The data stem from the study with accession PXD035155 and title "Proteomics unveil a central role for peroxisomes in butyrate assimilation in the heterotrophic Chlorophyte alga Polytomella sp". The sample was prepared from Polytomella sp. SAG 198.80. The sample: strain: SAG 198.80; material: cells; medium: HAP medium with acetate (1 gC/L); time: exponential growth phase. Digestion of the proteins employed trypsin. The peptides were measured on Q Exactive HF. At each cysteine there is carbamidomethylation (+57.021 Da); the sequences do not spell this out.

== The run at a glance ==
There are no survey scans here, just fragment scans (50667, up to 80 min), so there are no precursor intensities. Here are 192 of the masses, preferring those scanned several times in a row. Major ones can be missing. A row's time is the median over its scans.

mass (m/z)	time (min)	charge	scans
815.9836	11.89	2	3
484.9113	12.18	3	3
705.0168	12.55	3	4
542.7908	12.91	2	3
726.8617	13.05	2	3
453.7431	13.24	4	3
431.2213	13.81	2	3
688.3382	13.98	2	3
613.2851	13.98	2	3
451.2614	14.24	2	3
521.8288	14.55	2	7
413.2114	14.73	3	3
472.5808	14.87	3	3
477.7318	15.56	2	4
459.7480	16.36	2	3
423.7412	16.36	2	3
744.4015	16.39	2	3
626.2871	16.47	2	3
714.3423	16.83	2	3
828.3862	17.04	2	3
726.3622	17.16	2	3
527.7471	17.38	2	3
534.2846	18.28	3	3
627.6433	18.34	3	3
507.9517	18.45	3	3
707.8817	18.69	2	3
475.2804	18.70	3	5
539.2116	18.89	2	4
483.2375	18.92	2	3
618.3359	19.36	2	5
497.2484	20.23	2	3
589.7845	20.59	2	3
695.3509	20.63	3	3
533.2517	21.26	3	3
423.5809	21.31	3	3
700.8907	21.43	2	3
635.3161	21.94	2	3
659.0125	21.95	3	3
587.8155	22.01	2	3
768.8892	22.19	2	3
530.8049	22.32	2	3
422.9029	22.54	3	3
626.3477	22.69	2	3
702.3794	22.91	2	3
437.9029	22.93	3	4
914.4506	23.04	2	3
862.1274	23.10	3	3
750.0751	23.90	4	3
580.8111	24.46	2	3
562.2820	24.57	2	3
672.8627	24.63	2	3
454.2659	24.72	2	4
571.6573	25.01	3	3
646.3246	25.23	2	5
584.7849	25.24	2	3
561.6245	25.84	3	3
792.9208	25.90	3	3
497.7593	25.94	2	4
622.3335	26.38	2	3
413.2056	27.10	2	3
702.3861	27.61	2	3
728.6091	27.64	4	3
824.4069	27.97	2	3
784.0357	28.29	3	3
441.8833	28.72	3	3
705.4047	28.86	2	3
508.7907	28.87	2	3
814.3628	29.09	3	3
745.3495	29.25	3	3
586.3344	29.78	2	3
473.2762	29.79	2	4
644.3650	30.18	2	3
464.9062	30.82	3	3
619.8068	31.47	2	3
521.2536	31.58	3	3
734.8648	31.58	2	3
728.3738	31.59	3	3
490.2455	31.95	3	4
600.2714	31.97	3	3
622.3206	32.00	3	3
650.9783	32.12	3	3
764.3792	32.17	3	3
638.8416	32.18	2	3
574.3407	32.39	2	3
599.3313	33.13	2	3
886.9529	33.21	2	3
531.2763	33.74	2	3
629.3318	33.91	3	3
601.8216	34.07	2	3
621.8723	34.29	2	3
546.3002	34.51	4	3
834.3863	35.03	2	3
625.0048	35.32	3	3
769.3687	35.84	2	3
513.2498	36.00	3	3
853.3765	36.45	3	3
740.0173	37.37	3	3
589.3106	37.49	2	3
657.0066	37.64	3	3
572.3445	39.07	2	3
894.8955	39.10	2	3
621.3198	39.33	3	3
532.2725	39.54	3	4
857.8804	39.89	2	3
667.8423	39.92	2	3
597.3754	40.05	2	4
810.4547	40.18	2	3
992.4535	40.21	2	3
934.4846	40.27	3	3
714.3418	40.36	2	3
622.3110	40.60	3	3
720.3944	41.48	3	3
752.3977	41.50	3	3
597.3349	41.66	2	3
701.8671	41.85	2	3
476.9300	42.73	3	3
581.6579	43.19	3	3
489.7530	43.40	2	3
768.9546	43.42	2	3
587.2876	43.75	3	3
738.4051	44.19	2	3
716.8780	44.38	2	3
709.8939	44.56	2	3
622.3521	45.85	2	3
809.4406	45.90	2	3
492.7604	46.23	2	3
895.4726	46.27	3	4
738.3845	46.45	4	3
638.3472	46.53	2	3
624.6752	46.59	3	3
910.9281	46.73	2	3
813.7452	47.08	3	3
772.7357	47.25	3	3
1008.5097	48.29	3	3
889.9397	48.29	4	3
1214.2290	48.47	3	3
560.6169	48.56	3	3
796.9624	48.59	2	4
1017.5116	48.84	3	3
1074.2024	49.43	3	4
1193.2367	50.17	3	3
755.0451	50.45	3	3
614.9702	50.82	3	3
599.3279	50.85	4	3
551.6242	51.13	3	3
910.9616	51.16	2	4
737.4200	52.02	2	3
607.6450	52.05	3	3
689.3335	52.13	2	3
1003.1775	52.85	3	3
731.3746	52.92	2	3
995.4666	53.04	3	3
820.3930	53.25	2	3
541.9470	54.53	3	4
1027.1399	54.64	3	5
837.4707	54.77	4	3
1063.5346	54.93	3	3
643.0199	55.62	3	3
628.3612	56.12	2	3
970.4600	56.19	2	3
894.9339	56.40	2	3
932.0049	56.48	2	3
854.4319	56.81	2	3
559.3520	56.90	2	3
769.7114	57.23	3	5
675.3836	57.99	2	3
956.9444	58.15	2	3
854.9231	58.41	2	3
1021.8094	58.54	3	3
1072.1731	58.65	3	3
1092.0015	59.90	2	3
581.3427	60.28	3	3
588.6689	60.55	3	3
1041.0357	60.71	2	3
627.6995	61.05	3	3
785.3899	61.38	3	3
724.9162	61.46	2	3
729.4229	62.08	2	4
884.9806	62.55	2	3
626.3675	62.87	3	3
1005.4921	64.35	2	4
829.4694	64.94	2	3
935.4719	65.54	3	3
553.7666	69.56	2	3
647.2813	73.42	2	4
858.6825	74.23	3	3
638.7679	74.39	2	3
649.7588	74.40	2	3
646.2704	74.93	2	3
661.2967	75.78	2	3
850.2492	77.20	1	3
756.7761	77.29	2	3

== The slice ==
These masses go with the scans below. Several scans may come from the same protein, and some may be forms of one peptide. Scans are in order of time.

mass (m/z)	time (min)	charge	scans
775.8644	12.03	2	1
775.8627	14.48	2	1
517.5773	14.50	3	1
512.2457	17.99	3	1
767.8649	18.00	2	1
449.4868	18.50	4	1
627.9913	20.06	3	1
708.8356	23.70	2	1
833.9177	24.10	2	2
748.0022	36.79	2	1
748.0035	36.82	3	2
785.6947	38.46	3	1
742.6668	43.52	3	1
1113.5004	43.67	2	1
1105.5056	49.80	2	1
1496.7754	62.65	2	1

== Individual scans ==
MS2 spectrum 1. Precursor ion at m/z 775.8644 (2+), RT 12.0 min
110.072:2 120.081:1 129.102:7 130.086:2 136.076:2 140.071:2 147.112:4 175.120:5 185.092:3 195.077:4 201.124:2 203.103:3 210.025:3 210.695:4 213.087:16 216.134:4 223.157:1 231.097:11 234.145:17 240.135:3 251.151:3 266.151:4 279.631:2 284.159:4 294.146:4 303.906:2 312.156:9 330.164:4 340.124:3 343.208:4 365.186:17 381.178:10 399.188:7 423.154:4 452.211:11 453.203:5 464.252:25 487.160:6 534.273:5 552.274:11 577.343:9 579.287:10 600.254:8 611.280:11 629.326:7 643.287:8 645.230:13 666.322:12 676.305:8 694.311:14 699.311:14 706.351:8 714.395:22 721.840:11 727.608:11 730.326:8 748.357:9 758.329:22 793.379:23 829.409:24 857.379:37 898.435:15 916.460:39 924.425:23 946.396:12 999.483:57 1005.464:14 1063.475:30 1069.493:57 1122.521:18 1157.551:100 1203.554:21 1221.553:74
ID: ETVSAM[Oxidation]SDHIVMSK
Probability correct: 99%
Source protein: Elongation factor Tu, chloroplastic (PPAR00522_LOCUS3207, A0A6U0UDS7, Polytomella parva)
Fragment assignments:
| m/z | ion |
|---|---|
| 110.072 | immonium H |
| 129.102 | y_1-H2O |
| 130.086 | y_1-NH3 |
| 147.112 | y_1 |
| 203.103 | a_2 |
| 213.087 | b_2-H2O |
| 216.134 | y_2-H2O |
| 231.097 | b_2 |
| 234.145 | y_2 |
| 312.156 | b_3-H2O |
| 330.164 | b_3 |
| 340.124 | int SDH |
| 365.186 | y_3 |
| 399.188 | b_4-H2O |
| 464.252 | y_4 |
| 487.160 | int M[Oxidation]SDH |
| 577.343 | y_5 |
| 579.287 | y_11-CH4SO²⁺ |
| 611.280 | y_11²⁺ |
| 714.395 | y_6 |
| 829.409 | y_7 |
| 898.435 | y_8-H2O |
| 916.460 | y_8 |
| 1063.475 | y_9 |
| 1203.554 | y_11-H2O |
| 1221.553 | y_11 |

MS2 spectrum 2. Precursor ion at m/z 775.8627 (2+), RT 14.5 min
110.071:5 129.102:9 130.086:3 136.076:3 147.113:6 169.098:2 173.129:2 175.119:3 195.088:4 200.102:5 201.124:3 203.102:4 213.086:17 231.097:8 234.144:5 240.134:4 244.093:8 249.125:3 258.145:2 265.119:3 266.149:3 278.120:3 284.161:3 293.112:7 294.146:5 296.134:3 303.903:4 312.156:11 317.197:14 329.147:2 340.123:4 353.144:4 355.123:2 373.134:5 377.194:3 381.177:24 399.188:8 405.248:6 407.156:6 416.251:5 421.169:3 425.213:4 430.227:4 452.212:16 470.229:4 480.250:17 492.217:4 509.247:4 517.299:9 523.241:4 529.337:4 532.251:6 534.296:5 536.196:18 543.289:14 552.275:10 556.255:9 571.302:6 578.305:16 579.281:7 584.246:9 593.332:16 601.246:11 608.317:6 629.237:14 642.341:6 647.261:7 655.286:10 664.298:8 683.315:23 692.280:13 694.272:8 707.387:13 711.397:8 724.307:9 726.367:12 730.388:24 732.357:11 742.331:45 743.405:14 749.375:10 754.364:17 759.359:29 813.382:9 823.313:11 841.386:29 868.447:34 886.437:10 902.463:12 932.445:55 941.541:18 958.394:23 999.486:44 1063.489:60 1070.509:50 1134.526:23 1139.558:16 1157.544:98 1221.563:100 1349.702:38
The same precursor as scan 1, but 2 min later. A modification may sit on another residue here, which would move the fragments between the two sites. Shared peaks include that scan's b_2, y_1, y_2, y_9 and y_11.
ID: ETVSAMSDHIVM[Oxidation]SK
Probability correct: 99%
Source protein: Elongation factor Tu, chloroplastic (PPAR00522_LOCUS3207, A0A6U0UDS7, Polytomella parva)
Fragment assignments:
| m/z | ion |
|---|---|
| 110.071 | immonium H |
| 129.102 | y_1-H2O |
| 130.086 | y_1-NH3 |
| 147.113 | y_1 |
| 203.102 | a_2 |
| 213.086 | b_2-H2O |
| 231.097 | b_2 |
| 234.144 | y_2 |
| 240.134 | int VSA-H2O |
| 258.145 | int VSA |
| 312.156 | b_3-H2O |
| 340.123 | int SDH |
| 381.177 | y_3 |
| 399.188 | b_4-H2O |
| 416.251 | y_4-CH4SO |
| 470.229 | b_5-H2O |
| 480.250 | y_4 |
| 523.241 | y_9-H2O²⁺ |
| 529.337 | y_5-CH4SO |
| 532.251 | y_9²⁺ |
| 593.332 | y_5 |
| 730.388 | y_6 |
| 868.447 | y_8-CH4SO |
| 932.445 | y_8 |
| 958.394 | b_9 |
| 999.486 | y_9-CH4SO |
| 1063.489 | y_9 |
| 1134.526 | y_10 |
| 1221.563 | y_11 |

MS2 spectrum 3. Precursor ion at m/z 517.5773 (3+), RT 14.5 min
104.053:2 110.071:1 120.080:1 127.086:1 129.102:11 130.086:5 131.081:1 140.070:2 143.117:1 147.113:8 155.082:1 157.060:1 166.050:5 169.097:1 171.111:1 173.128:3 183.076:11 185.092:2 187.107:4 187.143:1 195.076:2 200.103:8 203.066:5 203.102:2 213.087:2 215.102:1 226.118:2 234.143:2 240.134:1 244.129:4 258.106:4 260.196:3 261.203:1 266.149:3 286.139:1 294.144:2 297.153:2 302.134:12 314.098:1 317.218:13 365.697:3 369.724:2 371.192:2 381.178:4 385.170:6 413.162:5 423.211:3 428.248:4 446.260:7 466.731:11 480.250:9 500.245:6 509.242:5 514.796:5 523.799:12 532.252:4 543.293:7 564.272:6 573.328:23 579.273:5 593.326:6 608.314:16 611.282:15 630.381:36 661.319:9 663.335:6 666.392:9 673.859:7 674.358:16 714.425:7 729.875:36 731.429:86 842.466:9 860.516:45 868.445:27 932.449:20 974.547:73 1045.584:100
Same neutral mass as scan 2, at another charge and at about the same time. Shared peaks include scan 2's y_1, y_2, y_3, y_4, y_5, y_8 and y_9²⁺.
ID: ETVSAMSDHIVM[Oxidation]SK
Probability correct: 90%
Source protein: Elongation factor Tu, chloroplastic (PPAR00522_LOCUS3207, A0A6U0UDS7, Polytomella parva)
Fragment assignments:
| m/z | ion |
|---|---|
| 104.053 | immonium M |
| 110.071 | immonium H |
| 129.102 | y_1-H2O |
| 130.086 | y_1-NH3 |
| 147.113 | y_1 |
| 203.102 | a_2 |
| 213.087 | b_2-H2O |
| 234.143 | y_2 |
| 365.697 | y_6²⁺ |
| 381.178 | y_3 |
| 423.211 | y_7²⁺ |
| 466.731 | y_8²⁺ |
| 480.250 | y_4 |
| 500.245 | y_9-CH4SO²⁺ |
| 532.252 | y_9²⁺ |
| 593.326 | y_5 |
| 611.282 | y_11²⁺ |
| 666.392 | y_6-CH4SO |
| 868.445 | y_8-CH4SO |
| 932.449 | y_8 |

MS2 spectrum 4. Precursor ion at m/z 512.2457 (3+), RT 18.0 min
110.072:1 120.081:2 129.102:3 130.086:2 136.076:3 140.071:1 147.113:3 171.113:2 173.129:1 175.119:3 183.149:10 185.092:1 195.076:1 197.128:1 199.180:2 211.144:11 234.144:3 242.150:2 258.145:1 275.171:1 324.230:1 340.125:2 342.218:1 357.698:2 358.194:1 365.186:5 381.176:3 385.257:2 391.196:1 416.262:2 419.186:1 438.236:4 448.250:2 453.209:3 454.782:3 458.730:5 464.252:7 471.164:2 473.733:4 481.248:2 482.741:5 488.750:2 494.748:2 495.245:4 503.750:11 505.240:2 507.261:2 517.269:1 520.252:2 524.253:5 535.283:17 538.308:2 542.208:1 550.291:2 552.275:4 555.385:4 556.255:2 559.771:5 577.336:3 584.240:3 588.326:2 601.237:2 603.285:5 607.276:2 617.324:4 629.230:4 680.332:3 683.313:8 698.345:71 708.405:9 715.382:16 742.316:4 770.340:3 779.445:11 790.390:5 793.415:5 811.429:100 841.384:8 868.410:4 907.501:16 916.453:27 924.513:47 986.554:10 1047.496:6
Against scan 3, this peptide measures about 15.99 Da lighter. The peaks in common include that scan's y_1 and y_2. Moved by the same mass, divided by the ion's charge: scan 3's y_3 to 365.186, y_4 to 464.252, y_5 to 577.336, y_6²⁺ to 357.698, y_8 to 916.453.
ID: ETVSAMSDHIVMSK
Probability correct: 99%
Source protein: Elongation factor Tu, chloroplastic (PPAR00522_LOCUS3207, A0A6U0UDS7, Polytomella parva)
Fragment assignments:
| m/z | ion |
|---|---|
| 110.072 | immonium H |
| 129.102 | y_1-H2O |
| 130.086 | y_1-NH3 |
| 147.113 | y_1 |
| 234.144 | y_2 |
| 258.145 | int VSA |
| 340.125 | int SDH |
| 357.698 | y_6²⁺ |
| 365.186 | y_3 |
| 453.209 | int SDHI |
| 458.730 | y_8²⁺ |
| 464.252 | y_4 |
| 471.164 | int MSDH |
| 524.253 | y_9²⁺ |
| 559.771 | y_10²⁺ |
| 577.336 | y_5 |
| 603.285 | y_11²⁺ |
| 916.453 | y_8 |
| 1047.496 | y_9 |

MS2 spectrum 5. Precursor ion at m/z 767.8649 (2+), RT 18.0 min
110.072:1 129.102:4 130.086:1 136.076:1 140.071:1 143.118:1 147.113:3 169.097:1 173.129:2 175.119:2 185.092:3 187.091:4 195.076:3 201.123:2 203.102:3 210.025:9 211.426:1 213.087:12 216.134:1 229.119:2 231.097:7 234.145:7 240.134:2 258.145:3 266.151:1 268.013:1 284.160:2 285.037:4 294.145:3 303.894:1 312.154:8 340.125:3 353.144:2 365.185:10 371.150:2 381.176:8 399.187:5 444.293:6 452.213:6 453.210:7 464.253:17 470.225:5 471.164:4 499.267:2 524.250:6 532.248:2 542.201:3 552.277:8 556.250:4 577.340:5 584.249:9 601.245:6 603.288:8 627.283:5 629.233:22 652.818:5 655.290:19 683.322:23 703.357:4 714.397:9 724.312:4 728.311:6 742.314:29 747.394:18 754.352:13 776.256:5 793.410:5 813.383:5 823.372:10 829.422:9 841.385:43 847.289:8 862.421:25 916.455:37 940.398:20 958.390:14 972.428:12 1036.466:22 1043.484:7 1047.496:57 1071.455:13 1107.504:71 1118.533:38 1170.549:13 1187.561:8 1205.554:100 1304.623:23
Same neutral mass as scan 4, in a different charge state and at about the same time. The peaks in common include scan 4's y_2, y_3, y_4, y_5, y_8, y_9, y_9²⁺ and y_11²⁺.
ID: ETVSAMSDHIVMSK
Probability correct: 99%
Source protein: Elongation factor Tu, chloroplastic (PPAR00522_LOCUS3207, A0A6U0UDS7, Polytomella parva)
Fragment assignments:
| m/z | ion |
|---|---|
| 110.072 | immonium H |
| 129.102 | y_1-H2O |
| 130.086 | y_1-NH3 |
| 147.113 | y_1 |
| 173.129 | int TV-CO |
| 201.123 | int TV |
| 203.102 | a_2 |
| 213.087 | b_2-H2O |
| 216.134 | y_2-H2O |
| 231.097 | b_2 |
| 234.145 | y_2 |
| 240.134 | int VSA-H2O |
| 258.145 | int VSA |
| 312.154 | b_3-H2O |
| 340.125 | int SDH |
| 365.185 | y_3 |
| 399.187 | b_4-H2O |
| 453.210 | int SDHI |
| 464.253 | y_4 |
| 470.225 | b_5-H2O |
| 471.164 | int MSDH |
| 524.250 | y_9²⁺ |
| 577.340 | y_5 |
| 603.288 | y_11²⁺ |
| 652.818 | y_12²⁺ |
| 714.397 | y_6 |
| 829.422 | y_7 |
| 916.455 | y_8 |
| 958.390 | b_9 |
| 1047.496 | y_9 |
| 1118.533 | y_10 |
| 1170.549 | b_11 |
| 1187.561 | y_11-H2O |
| 1205.554 | y_11 |
| 1304.623 | y_12 |

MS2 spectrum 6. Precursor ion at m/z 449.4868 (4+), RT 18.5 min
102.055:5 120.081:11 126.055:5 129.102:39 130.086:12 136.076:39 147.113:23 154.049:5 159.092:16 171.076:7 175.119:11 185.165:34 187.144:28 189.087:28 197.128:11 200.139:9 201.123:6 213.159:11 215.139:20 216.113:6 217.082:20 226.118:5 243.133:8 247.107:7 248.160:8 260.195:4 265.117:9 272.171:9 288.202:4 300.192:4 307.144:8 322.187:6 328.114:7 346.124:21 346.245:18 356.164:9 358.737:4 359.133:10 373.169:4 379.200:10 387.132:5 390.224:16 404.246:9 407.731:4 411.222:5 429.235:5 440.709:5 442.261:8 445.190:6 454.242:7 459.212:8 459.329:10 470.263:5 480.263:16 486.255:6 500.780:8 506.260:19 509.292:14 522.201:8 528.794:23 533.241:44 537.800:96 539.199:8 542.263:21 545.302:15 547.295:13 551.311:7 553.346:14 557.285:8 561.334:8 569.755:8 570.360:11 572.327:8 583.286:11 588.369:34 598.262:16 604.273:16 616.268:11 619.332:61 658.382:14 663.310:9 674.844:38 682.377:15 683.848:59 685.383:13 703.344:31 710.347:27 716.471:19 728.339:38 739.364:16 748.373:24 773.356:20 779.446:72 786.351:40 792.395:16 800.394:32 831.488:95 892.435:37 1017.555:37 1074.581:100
ID: VLSEEYGWDKEIAKK
Probability correct: 99%
Source protein: Elongation factor Tu, chloroplastic (PPAR00522_LOCUS3207, A0A6U0UDS7, Polytomella parva)
Fragment assignments:
| m/z | ion |
|---|---|
| 102.055 | immonium E |
| 129.102 | y_1-H2O |
| 130.086 | y_1-NH3 |
| 136.076 | immonium Y |
| 147.113 | y_1 |
| 159.092 | immonium W |
| 185.165 | a_2 |
| 189.087 | int SE-CO |
| 200.139 | int AK |
| 201.123 | int LS |
| 213.159 | b_2 |
| 215.139 | int EI-CO |
| 217.082 | int SE |
| 243.133 | int EI |
| 300.192 | b_3 |
| 328.114 | int SEE-H2O |
| 346.124 | int SEE |
| 346.245 | y_3 |
| 358.737 | y_6²⁺ |
| 359.133 | int GWD |
| 373.169 | int DKE |
| 407.731 | y_7-NH3²⁺ |
| 411.222 | b_4-H2O |
| 429.235 | b_4 |
| 459.329 | y_4 |
| 486.255 | int DKEI |
| 500.780 | y_8-NH3²⁺ |
| 509.292 | y_8²⁺ |
| 522.201 | int YGWD |
| 528.794 | y_9-H2O²⁺ |
| 537.800 | y_9²⁺ |
| 570.360 | y_5-H2O |
| 588.369 | y_5 |
| 604.273 | b_10²⁺ |
| 619.332 | y_10²⁺ |
| 674.844 | y_11-H2O²⁺ |
| 683.848 | y_11²⁺ |
| 716.471 | y_6 |
| 739.364 | y_12-H2O²⁺ |
| 748.373 | y_12²⁺ |
| 831.488 | y_7 |
| 1017.555 | y_8 |
| 1074.581 | y_9 |

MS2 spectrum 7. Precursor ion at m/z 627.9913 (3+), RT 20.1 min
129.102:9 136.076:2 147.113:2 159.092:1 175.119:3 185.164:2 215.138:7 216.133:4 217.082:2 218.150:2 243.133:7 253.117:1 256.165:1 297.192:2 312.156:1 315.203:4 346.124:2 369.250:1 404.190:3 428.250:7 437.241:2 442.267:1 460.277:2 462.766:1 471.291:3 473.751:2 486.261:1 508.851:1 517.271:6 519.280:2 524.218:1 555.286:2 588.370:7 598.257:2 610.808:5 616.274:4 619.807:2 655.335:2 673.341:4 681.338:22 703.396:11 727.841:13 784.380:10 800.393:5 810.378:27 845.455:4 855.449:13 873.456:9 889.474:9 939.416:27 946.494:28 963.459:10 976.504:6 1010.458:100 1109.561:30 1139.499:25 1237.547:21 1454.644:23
ID: SKVLSEEYGWDKEIAK
Probability correct: 99%
Source protein: Elongation factor Tu, chloroplastic (PPAR00522_LOCUS3207, A0A6U0UDS7, Polytomella parva)
Fragment assignments:
| m/z | ion |
|---|---|
| 129.102 | y_1-H2O |
| 136.076 | immonium Y |
| 147.113 | y_1 |
| 159.092 | immonium W |
| 216.133 | b_2 |
| 218.150 | y_2 |
| 297.192 | b_3-H2O |
| 315.203 | b_3 |
| 346.124 | int SEE |
| 442.267 | y_4-H2O |
| 460.277 | y_4 |
| 473.751 | y_8²⁺ |
| 555.286 | y_9²⁺ |
| 588.370 | y_5 |
| 610.808 | y_10-H2O²⁺ |
| 619.807 | y_10²⁺ |
| 703.396 | y_6 |
| 727.841 | y_12²⁺ |
| 784.380 | y_13²⁺ |
| 889.474 | y_7 |
| 946.494 | y_8 |
| 1109.561 | y_9 |

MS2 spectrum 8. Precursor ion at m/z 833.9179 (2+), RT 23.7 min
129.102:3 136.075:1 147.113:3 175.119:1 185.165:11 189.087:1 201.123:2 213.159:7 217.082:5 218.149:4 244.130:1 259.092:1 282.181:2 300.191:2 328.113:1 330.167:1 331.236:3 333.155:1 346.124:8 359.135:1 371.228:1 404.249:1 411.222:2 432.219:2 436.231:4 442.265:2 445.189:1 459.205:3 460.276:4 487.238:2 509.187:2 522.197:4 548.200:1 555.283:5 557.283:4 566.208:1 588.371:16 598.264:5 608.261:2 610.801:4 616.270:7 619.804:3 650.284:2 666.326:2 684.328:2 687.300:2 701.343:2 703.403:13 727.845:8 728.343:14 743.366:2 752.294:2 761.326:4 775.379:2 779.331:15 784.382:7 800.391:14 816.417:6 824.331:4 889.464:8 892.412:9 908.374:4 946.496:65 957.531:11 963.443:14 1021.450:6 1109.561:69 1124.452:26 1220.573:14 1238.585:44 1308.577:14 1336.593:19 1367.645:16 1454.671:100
Compared with scan 6, the neutral mass is about 128.10 Da lighter. Recurring here: scan 6's b_2, b_3 and y_1. Moved by the same mass: scan 6's y_3 to 218.149 (y_2 here), y_4 to 331.236 (y_3 here), y_5 to 460.276 (y_4 here), y_6 to 588.371 (y_5 here), y_7 to 703.403 (y_6 here).
ID: VLSEEYGWDKEIAK
Probability correct: 99%
Source protein: Elongation factor Tu, chloroplastic (PPAR00522_LOCUS3207, A0A6U0UDS7, Polytomella parva)
Fragment assignments:
| m/z | ion |
|---|---|
| 129.102 | y_1-H2O |
| 136.075 | immonium Y |
| 147.113 | y_1 |
| 185.165 | a_2 |
| 189.087 | int SE-CO |
| 201.123 | y_2-NH3 |
| 213.159 | b_2 |
| 217.082 | int SE |
| 218.149 | y_2 |
| 244.130 | int DK |
| 259.092 | int EE |
| 282.181 | b_3-H2O |
| 300.191 | b_3 |
| 328.113 | int SEE-H2O |
| 330.167 | int LSE |
| 331.236 | y_3 |
| 346.124 | int SEE |
| 359.135 | int GWD |
| 371.228 | int KEI |
| 411.222 | b_4-H2O |
| 436.231 | y_7-H2O²⁺ |
| 442.265 | y_4-H2O |
| 459.205 | int LSEE |
| 460.276 | y_4 |
| 509.187 | int SEEY |
| 522.197 | int YGWD |
| 555.283 | y_9²⁺ |
| 588.371 | y_5 |
| 610.801 | y_10-H2O²⁺ |
| 619.804 | y_10²⁺ |
| 684.328 | y_11²⁺ |
| 703.403 | y_6 |
| 727.845 | y_12²⁺ |
| 775.379 | y_13-H2O²⁺ |
| 784.382 | y_13²⁺ |
| 946.496 | y_8 |
| 1109.561 | y_9 |
| 1336.593 | b_11 |
| 1367.645 | y_11 |
| 1454.671 | y_12 |

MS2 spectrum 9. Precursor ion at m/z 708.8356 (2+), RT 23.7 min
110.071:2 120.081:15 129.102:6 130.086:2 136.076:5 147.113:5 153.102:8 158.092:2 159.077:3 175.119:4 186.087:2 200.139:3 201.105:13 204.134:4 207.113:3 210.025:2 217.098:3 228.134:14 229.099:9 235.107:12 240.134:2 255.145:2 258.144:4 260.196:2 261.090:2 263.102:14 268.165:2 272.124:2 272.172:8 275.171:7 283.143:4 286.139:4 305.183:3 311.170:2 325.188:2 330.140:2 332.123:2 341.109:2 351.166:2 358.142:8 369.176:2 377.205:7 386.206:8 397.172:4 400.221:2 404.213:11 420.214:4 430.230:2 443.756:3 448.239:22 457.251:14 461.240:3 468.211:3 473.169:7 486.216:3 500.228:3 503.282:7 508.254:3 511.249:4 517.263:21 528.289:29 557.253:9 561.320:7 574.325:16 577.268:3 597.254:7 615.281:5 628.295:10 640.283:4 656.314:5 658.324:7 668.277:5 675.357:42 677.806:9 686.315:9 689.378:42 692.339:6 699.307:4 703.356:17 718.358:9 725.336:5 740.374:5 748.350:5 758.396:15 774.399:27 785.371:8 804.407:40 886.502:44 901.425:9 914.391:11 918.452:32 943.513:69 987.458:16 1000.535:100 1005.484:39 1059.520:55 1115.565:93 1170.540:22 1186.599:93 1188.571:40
ID: PMEDGLAEAVEAGK
Probability correct: 99%
Source protein: Elongation factor Tu, chloroplastic (PPAR00522_LOCUS3207, A0A6U0UDS7, Polytomella parva)
Fragment assignments:
| m/z | ion |
|---|---|
| 129.102 | y_1-H2O |
| 130.086 | y_1-NH3 |
| 147.113 | y_1 |
| 201.105 | a_2 |
| 204.134 | y_2 |
| 229.099 | b_2 |
| 258.144 | y_3-NH3 |
| 275.171 | y_3 |
| 358.142 | b_3 |
| 386.206 | y_4-H2O |
| 404.213 | y_4 |
| 473.169 | b_4 |
| 503.282 | y_5 |
| 703.356 | y_7 |
| 774.399 | y_8 |
| 914.391 | b_9 |
| 1059.520 | y_11 |
| 1188.571 | y_12 |

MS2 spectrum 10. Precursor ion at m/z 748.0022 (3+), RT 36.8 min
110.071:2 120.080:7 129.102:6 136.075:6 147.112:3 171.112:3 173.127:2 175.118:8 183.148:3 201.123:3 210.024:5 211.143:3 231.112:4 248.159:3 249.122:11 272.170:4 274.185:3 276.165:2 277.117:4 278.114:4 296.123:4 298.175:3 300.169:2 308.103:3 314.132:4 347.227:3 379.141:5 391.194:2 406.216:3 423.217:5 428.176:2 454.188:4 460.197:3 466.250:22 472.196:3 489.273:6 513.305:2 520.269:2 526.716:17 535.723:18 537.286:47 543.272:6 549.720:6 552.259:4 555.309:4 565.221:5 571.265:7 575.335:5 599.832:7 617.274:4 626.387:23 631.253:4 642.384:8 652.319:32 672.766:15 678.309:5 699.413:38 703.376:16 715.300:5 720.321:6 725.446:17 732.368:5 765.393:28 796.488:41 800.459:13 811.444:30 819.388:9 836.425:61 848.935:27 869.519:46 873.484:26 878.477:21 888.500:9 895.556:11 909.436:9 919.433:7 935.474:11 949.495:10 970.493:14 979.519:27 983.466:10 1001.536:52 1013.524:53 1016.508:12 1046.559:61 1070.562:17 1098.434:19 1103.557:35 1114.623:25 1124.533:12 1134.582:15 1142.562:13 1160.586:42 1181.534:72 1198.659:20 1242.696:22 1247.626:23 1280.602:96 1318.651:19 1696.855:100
ID: IWCFAPDTNGPNM[Oxidation]M[Oxidation]IDVTK
Probability correct: 85%
Source protein: Elongation factor Tu, chloroplastic (PPAR00522_LOCUS3207, A0A6U0UDS7, Polytomella parva)
Fragment assignments:
| m/z | ion |
|---|---|
| 120.080 | immonium F |
| 129.102 | y_1-H2O |
| 147.112 | y_1 |
| 248.159 | y_2 |
| 272.170 | a_2 |
| 300.169 | b_2 |
| 347.227 | y_3 |
| 460.197 | b_3 |
| 575.335 | y_5 |
| 617.274 | y_11-H2O²⁺ |
| 678.309 | b_5 |
| 1016.508 | y_9-CH4SO |

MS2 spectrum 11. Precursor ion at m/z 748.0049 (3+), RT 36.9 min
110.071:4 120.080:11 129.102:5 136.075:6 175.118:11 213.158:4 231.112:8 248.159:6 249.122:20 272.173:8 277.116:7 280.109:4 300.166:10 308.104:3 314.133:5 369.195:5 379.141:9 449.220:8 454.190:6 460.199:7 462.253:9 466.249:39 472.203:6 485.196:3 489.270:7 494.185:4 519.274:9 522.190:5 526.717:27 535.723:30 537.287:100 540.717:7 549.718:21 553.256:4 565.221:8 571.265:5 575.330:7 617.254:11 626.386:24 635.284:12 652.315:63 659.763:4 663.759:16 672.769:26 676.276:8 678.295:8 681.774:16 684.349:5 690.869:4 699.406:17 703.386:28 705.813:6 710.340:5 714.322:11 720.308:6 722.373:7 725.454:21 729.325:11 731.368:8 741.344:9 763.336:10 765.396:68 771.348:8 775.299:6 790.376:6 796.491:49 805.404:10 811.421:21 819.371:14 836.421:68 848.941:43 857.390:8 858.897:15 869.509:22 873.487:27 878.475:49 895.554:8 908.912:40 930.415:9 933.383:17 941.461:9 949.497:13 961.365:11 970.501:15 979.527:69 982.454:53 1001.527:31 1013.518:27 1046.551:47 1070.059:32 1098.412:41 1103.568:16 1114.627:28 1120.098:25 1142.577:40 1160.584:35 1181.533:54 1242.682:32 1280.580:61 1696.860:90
The same precursor as scan 10 and at about the same time. Recurring here: that scan's b_2, b_3, b_5, y_2 and y_5.
ID: IWCFAPDTNGPNM[Oxidation]M[Oxidation]IDVTK
Probability correct: 90%
Source protein: Elongation factor Tu, chloroplastic (PPAR00522_LOCUS3207, A0A6U0UDS7, Polytomella parva)
Fragment assignments:
| m/z | ion |
|---|---|
| 120.080 | immonium F |
| 129.102 | y_1-H2O |
| 248.159 | y_2 |
| 272.173 | a_2 |
| 300.166 | b_2 |
| 460.199 | b_3 |
| 462.253 | y_4 |
| 575.330 | y_5 |
| 678.295 | b_5 |
| 722.373 | y_6 |
| 805.404 | y_7-CH4SO |

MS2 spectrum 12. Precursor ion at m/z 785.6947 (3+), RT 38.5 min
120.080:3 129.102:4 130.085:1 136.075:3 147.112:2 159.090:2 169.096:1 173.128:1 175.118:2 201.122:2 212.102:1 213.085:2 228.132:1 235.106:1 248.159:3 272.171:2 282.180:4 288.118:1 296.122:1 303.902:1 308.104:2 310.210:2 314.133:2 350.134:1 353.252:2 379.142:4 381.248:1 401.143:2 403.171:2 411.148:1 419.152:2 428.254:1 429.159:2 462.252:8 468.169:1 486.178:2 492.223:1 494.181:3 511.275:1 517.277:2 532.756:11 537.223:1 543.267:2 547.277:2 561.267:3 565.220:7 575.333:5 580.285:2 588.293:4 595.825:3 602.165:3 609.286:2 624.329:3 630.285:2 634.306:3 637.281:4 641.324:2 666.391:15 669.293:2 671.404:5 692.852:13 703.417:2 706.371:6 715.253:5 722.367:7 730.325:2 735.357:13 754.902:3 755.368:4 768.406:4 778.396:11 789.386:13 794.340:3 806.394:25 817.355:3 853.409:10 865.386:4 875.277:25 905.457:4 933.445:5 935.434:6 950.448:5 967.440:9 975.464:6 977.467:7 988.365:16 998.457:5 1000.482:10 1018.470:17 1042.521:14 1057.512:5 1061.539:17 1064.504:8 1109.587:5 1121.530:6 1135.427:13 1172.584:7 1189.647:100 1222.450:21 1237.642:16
Relative to scan 11, the neutral mass is about 113.07 Da heavier. Recurring here: scan 11's y_2, y_4, y_5 and y_6.
ID: KIWCFAPDTN[Deamidated]GPNMM[Oxidation]IDVTK
Probability correct: 90%
Source protein: Elongation factor Tu, chloroplastic (PPAR00522_LOCUS3207, A0A6U0UDS7, Polytomella parva)
Fragment assignments:
| m/z | ion |
|---|---|
| 120.080 | immonium F |
| 129.102 | y_1-H2O |
| 130.085 | y_1-NH3 |
| 147.112 | y_1 |
| 159.090 | immonium W |
| 248.159 | y_2 |
| 296.122 | int PDT-H2O |
| 314.133 | int PDT |
| 379.142 | int CFA |
| 429.159 | int PDTN[Deamidated] |
| 462.252 | y_4 |
| 486.178 | int PDTN[Deamidated]G |
| 494.181 | int WCF |
| 532.756 | y_9²⁺ |
| 561.267 | y_10²⁺ |
| 565.220 | int WCFA |
| 575.333 | y_5 |
| 588.293 | b_4 |
| 637.281 | b_11-H2O²⁺ |
| 669.293 | y_12²⁺ |
| 722.367 | y_6 |
| 735.357 | b_5 |
| 778.396 | a_6 |
| 806.394 | b_6 |
| 817.355 | b_14²⁺ |
| 853.409 | y_7 |
| 967.440 | y_8 |
| 1018.470 | b_8 |
| 1064.504 | y_9 |
| 1121.530 | y_10 |

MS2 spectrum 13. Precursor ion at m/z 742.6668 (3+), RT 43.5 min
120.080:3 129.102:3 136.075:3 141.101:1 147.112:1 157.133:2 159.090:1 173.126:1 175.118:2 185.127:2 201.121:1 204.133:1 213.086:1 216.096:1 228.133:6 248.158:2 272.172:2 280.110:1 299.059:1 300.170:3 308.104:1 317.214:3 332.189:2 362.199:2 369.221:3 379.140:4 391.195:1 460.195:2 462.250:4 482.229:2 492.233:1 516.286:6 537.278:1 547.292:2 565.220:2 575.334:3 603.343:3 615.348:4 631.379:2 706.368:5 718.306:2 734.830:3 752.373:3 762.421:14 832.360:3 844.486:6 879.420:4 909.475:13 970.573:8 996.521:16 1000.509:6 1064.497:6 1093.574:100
Compared with scan 10, the neutral mass is about 16.01 Da lighter. Shared peaks include scan 10's b_2, b_3, y_1, y_2 and y_5.
ID: IWCFAPDTNGPNM[Oxidation]MIDVTK
Probability correct: 85%
Source protein: Elongation factor Tu, chloroplastic (PPAR00522_LOCUS3207, A0A6U0UDS7, Polytomella parva)
Fragment assignments:
| m/z | ion |
|---|---|
| 120.080 | immonium F |
| 129.102 | y_1-H2O |
| 147.112 | y_1 |
| 159.090 | immonium W |
| 248.158 | y_2 |
| 272.172 | a_2 |
| 300.170 | b_2 |
| 460.195 | b_3 |
| 462.250 | y_4 |
| 575.334 | y_5 |
| 706.368 | y_6 |
| 1064.497 | y_9 |

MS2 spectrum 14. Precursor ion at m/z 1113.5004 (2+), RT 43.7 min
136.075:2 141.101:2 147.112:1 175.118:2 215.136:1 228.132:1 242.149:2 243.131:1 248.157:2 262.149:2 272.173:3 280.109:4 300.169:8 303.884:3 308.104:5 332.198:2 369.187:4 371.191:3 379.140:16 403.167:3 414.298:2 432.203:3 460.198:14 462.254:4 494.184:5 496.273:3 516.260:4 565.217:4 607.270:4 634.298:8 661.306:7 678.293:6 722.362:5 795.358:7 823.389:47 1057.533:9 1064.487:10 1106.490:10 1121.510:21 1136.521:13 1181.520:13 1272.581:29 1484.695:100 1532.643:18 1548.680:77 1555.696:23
The same neutral mass as scan 13, at another charge and at about the same time. A modification may sit on another residue here, which would move the fragments between the two sites. Recurring here: that scan's b_2, b_3, y_1, y_2, y_4 and y_9.
ID: IWCFAPDTNGPNMM[Oxidation]IDVTK
Probability correct: 80%
Other possibilities: IWCFAPDTNGPNM[Oxidation]MIDVTK, probability 10%
The fragments leave the site open.
Source protein: Elongation factor Tu, chloroplastic (PPAR00522_LOCUS3207, A0A6U0UDS7, Polytomella parva)
Fragment assignments (best match):
| m/z | ion |
|---|---|
| 147.112 | y_1 |
| 248.157 | y_2 |
| 272.173 | a_2 |
| 300.169 | b_2 |
| 379.140 | int CFA |
| 432.203 | a_3 |
| 460.198 | b_3 |
| 462.254 | y_4 |
| 494.184 | int WCF |
| 565.217 | int WCFA |
| 607.270 | b_4 |
| 678.293 | b_5 |
| 722.362 | y_6 |
| 1057.533 | y_10-CH4SO |
| 1064.487 | y_9 |
| 1121.510 | y_10 |
| 1484.695 | y_14-CH4SO |
| 1548.680 | y_14 |

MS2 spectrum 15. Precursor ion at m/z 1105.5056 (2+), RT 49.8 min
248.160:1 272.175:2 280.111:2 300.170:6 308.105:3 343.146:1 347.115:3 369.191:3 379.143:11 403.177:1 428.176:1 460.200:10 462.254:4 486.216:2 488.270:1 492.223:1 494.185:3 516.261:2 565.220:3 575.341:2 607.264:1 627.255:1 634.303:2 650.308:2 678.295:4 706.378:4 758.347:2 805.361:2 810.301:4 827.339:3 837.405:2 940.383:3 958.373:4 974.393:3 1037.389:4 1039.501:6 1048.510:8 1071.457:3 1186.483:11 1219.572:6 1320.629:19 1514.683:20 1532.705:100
Relative to scan 13, this peptide measures about 15.98 Da lighter. The peaks in common include that scan's b_2, b_3, y_2, y_4, y_5 and y_6. Shifted by that mass: that scan's y_9 to 1048.510.
ID: IWCFAPDTNGPNMMIDVTK
Probability correct: 99%
Source protein: Elongation factor Tu, chloroplastic (PPAR00522_LOCUS3207, A0A6U0UDS7, Polytomella parva)
Fragment assignments:
| m/z | ion |
|---|---|
| 248.160 | y_2 |
| 272.175 | a_2 |
| 280.111 | int CF-CO |
| 300.170 | b_2 |
| 308.105 | int CF |
| 347.115 | int WC |
| 379.143 | int CFA |
| 428.176 | int PDTN |
| 460.200 | b_3 |
| 462.254 | y_4 |
| 494.185 | int WCF |
| 565.220 | int WCFA |
| 575.341 | y_5 |
| 607.264 | b_4 |
| 650.308 | a_5 |
| 678.295 | b_5 |
| 706.378 | y_6 |
| 758.347 | y_14-NH3²⁺ |
| 837.405 | y_7 |
| 1048.510 | y_9 |
| 1219.572 | y_11 |
| 1320.629 | y_12 |
| 1514.683 | y_14-H2O |
| 1532.705 | y_14 |

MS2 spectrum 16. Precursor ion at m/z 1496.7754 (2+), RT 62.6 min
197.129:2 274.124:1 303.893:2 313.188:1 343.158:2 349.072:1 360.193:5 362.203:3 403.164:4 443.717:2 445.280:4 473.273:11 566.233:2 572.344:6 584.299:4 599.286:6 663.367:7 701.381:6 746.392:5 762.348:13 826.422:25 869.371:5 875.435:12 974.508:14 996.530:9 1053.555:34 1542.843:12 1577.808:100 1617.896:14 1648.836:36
ID: LCEPVYLVEIQAPENALGGIYSTLNTK
Probability correct: 99%
Source protein: Elongation factor Tu, chloroplastic (PPAR00522_LOCUS3207, A0A6U0UDS7, Polytomella parva)
Fragment assignments:
| m/z | ion |
|---|---|
| 197.129 | int PV |
| 274.124 | b_2 |
| 313.188 | int IQA |
| 360.193 | int PVY |
| 362.203 | y_3 |
| 403.164 | b_3 |
| 473.273 | int PVYL |
| 572.344 | int PVYLV |
| 599.286 | b_5 |
| 663.367 | y_6 |
| 701.381 | int PVYLVE |
| 762.348 | b_6 |
| 826.422 | y_7 |
| 875.435 | b_7 |
| 974.508 | b_8 |
| 996.530 | y_9 |
| 1053.555 | y_10 |
| 1577.808 | y_15 |
| 1648.836 | y_16 |

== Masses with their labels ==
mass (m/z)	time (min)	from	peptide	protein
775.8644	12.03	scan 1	ETVSAM[Oxidation]SDHIVMSK	Elongation factor Tu, chloroplastic (A0A6U0UDS7)
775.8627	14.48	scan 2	ETVSAMSDHIVM[Oxidation]SK	Elongation factor Tu, chloroplastic (A0A6U0UDS7)
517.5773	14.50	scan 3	ETVSAMSDHIVM[Oxidation]SK	Elongation factor Tu, chloroplastic (A0A6U0UDS7)
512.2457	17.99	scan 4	ETVSAMSDHIVMSK	Elongation factor Tu, chloroplastic (A0A6U0UDS7)
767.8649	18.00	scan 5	ETVSAMSDHIVMSK	Elongation factor Tu, chloroplastic (A0A6U0UDS7)
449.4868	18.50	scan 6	VLSEEYGWDKEIAKK	Elongation factor Tu, chloroplastic (A0A6U0UDS7)
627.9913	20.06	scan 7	SKVLSEEYGWDKEIAK	Elongation factor Tu, chloroplastic (A0A6U0UDS7)
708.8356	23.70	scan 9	PMEDGLAEAVEAGK	Elongation factor Tu, chloroplastic (A0A6U0UDS7)
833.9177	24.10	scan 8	VLSEEYGWDKEIAK	Elongation factor Tu, chloroplastic (A0A6U0UDS7)
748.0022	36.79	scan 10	IWCFAPDTNGPNM[Oxidation]M[Oxidation]IDVTK	Elongation factor Tu, chloroplastic (A0A6U0UDS7)
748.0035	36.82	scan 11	IWCFAPDTNGPNM[Oxidation]M[Oxidation]IDVTK	Elongation factor Tu, chloroplastic (A0A6U0UDS7)
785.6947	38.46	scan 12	KIWCFAPDTN[Deamidated]GPNMM[Oxidation]IDVTK	Elongation factor Tu, chloroplastic (A0A6U0UDS7)
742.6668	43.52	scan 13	IWCFAPDTNGPNM[Oxidation]MIDVTK	Elongation factor Tu, chloroplastic (A0A6U0UDS7)
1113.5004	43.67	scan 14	IWCFAPDTNGPNMM[Oxidation]IDVTK (site uncertain)	Elongation factor Tu, chloroplastic (A0A6U0UDS7)
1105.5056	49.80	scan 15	IWCFAPDTNGPNMMIDVTK	Elongation factor Tu, chloroplastic (A0A6U0UDS7)
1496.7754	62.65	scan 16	LCEPVYLVEIQAPENALGGIYSTLNTK	Elongation factor Tu, chloroplastic (A0A6U0UDS7)

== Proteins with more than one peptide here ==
- Scans 1, 2, 3, 4, 5, 6, 7, 8, 9, 10, 11, 12, 13, 14, 15 and 16: 8 peptides of Elongation factor Tu, chloroplastic (PPAR00522_LOCUS3207, A0A6U0UDS7, Polytomella parva). These scans cover residues 568-581, 595-608, 619-654 and 727-753 of its 845 residues.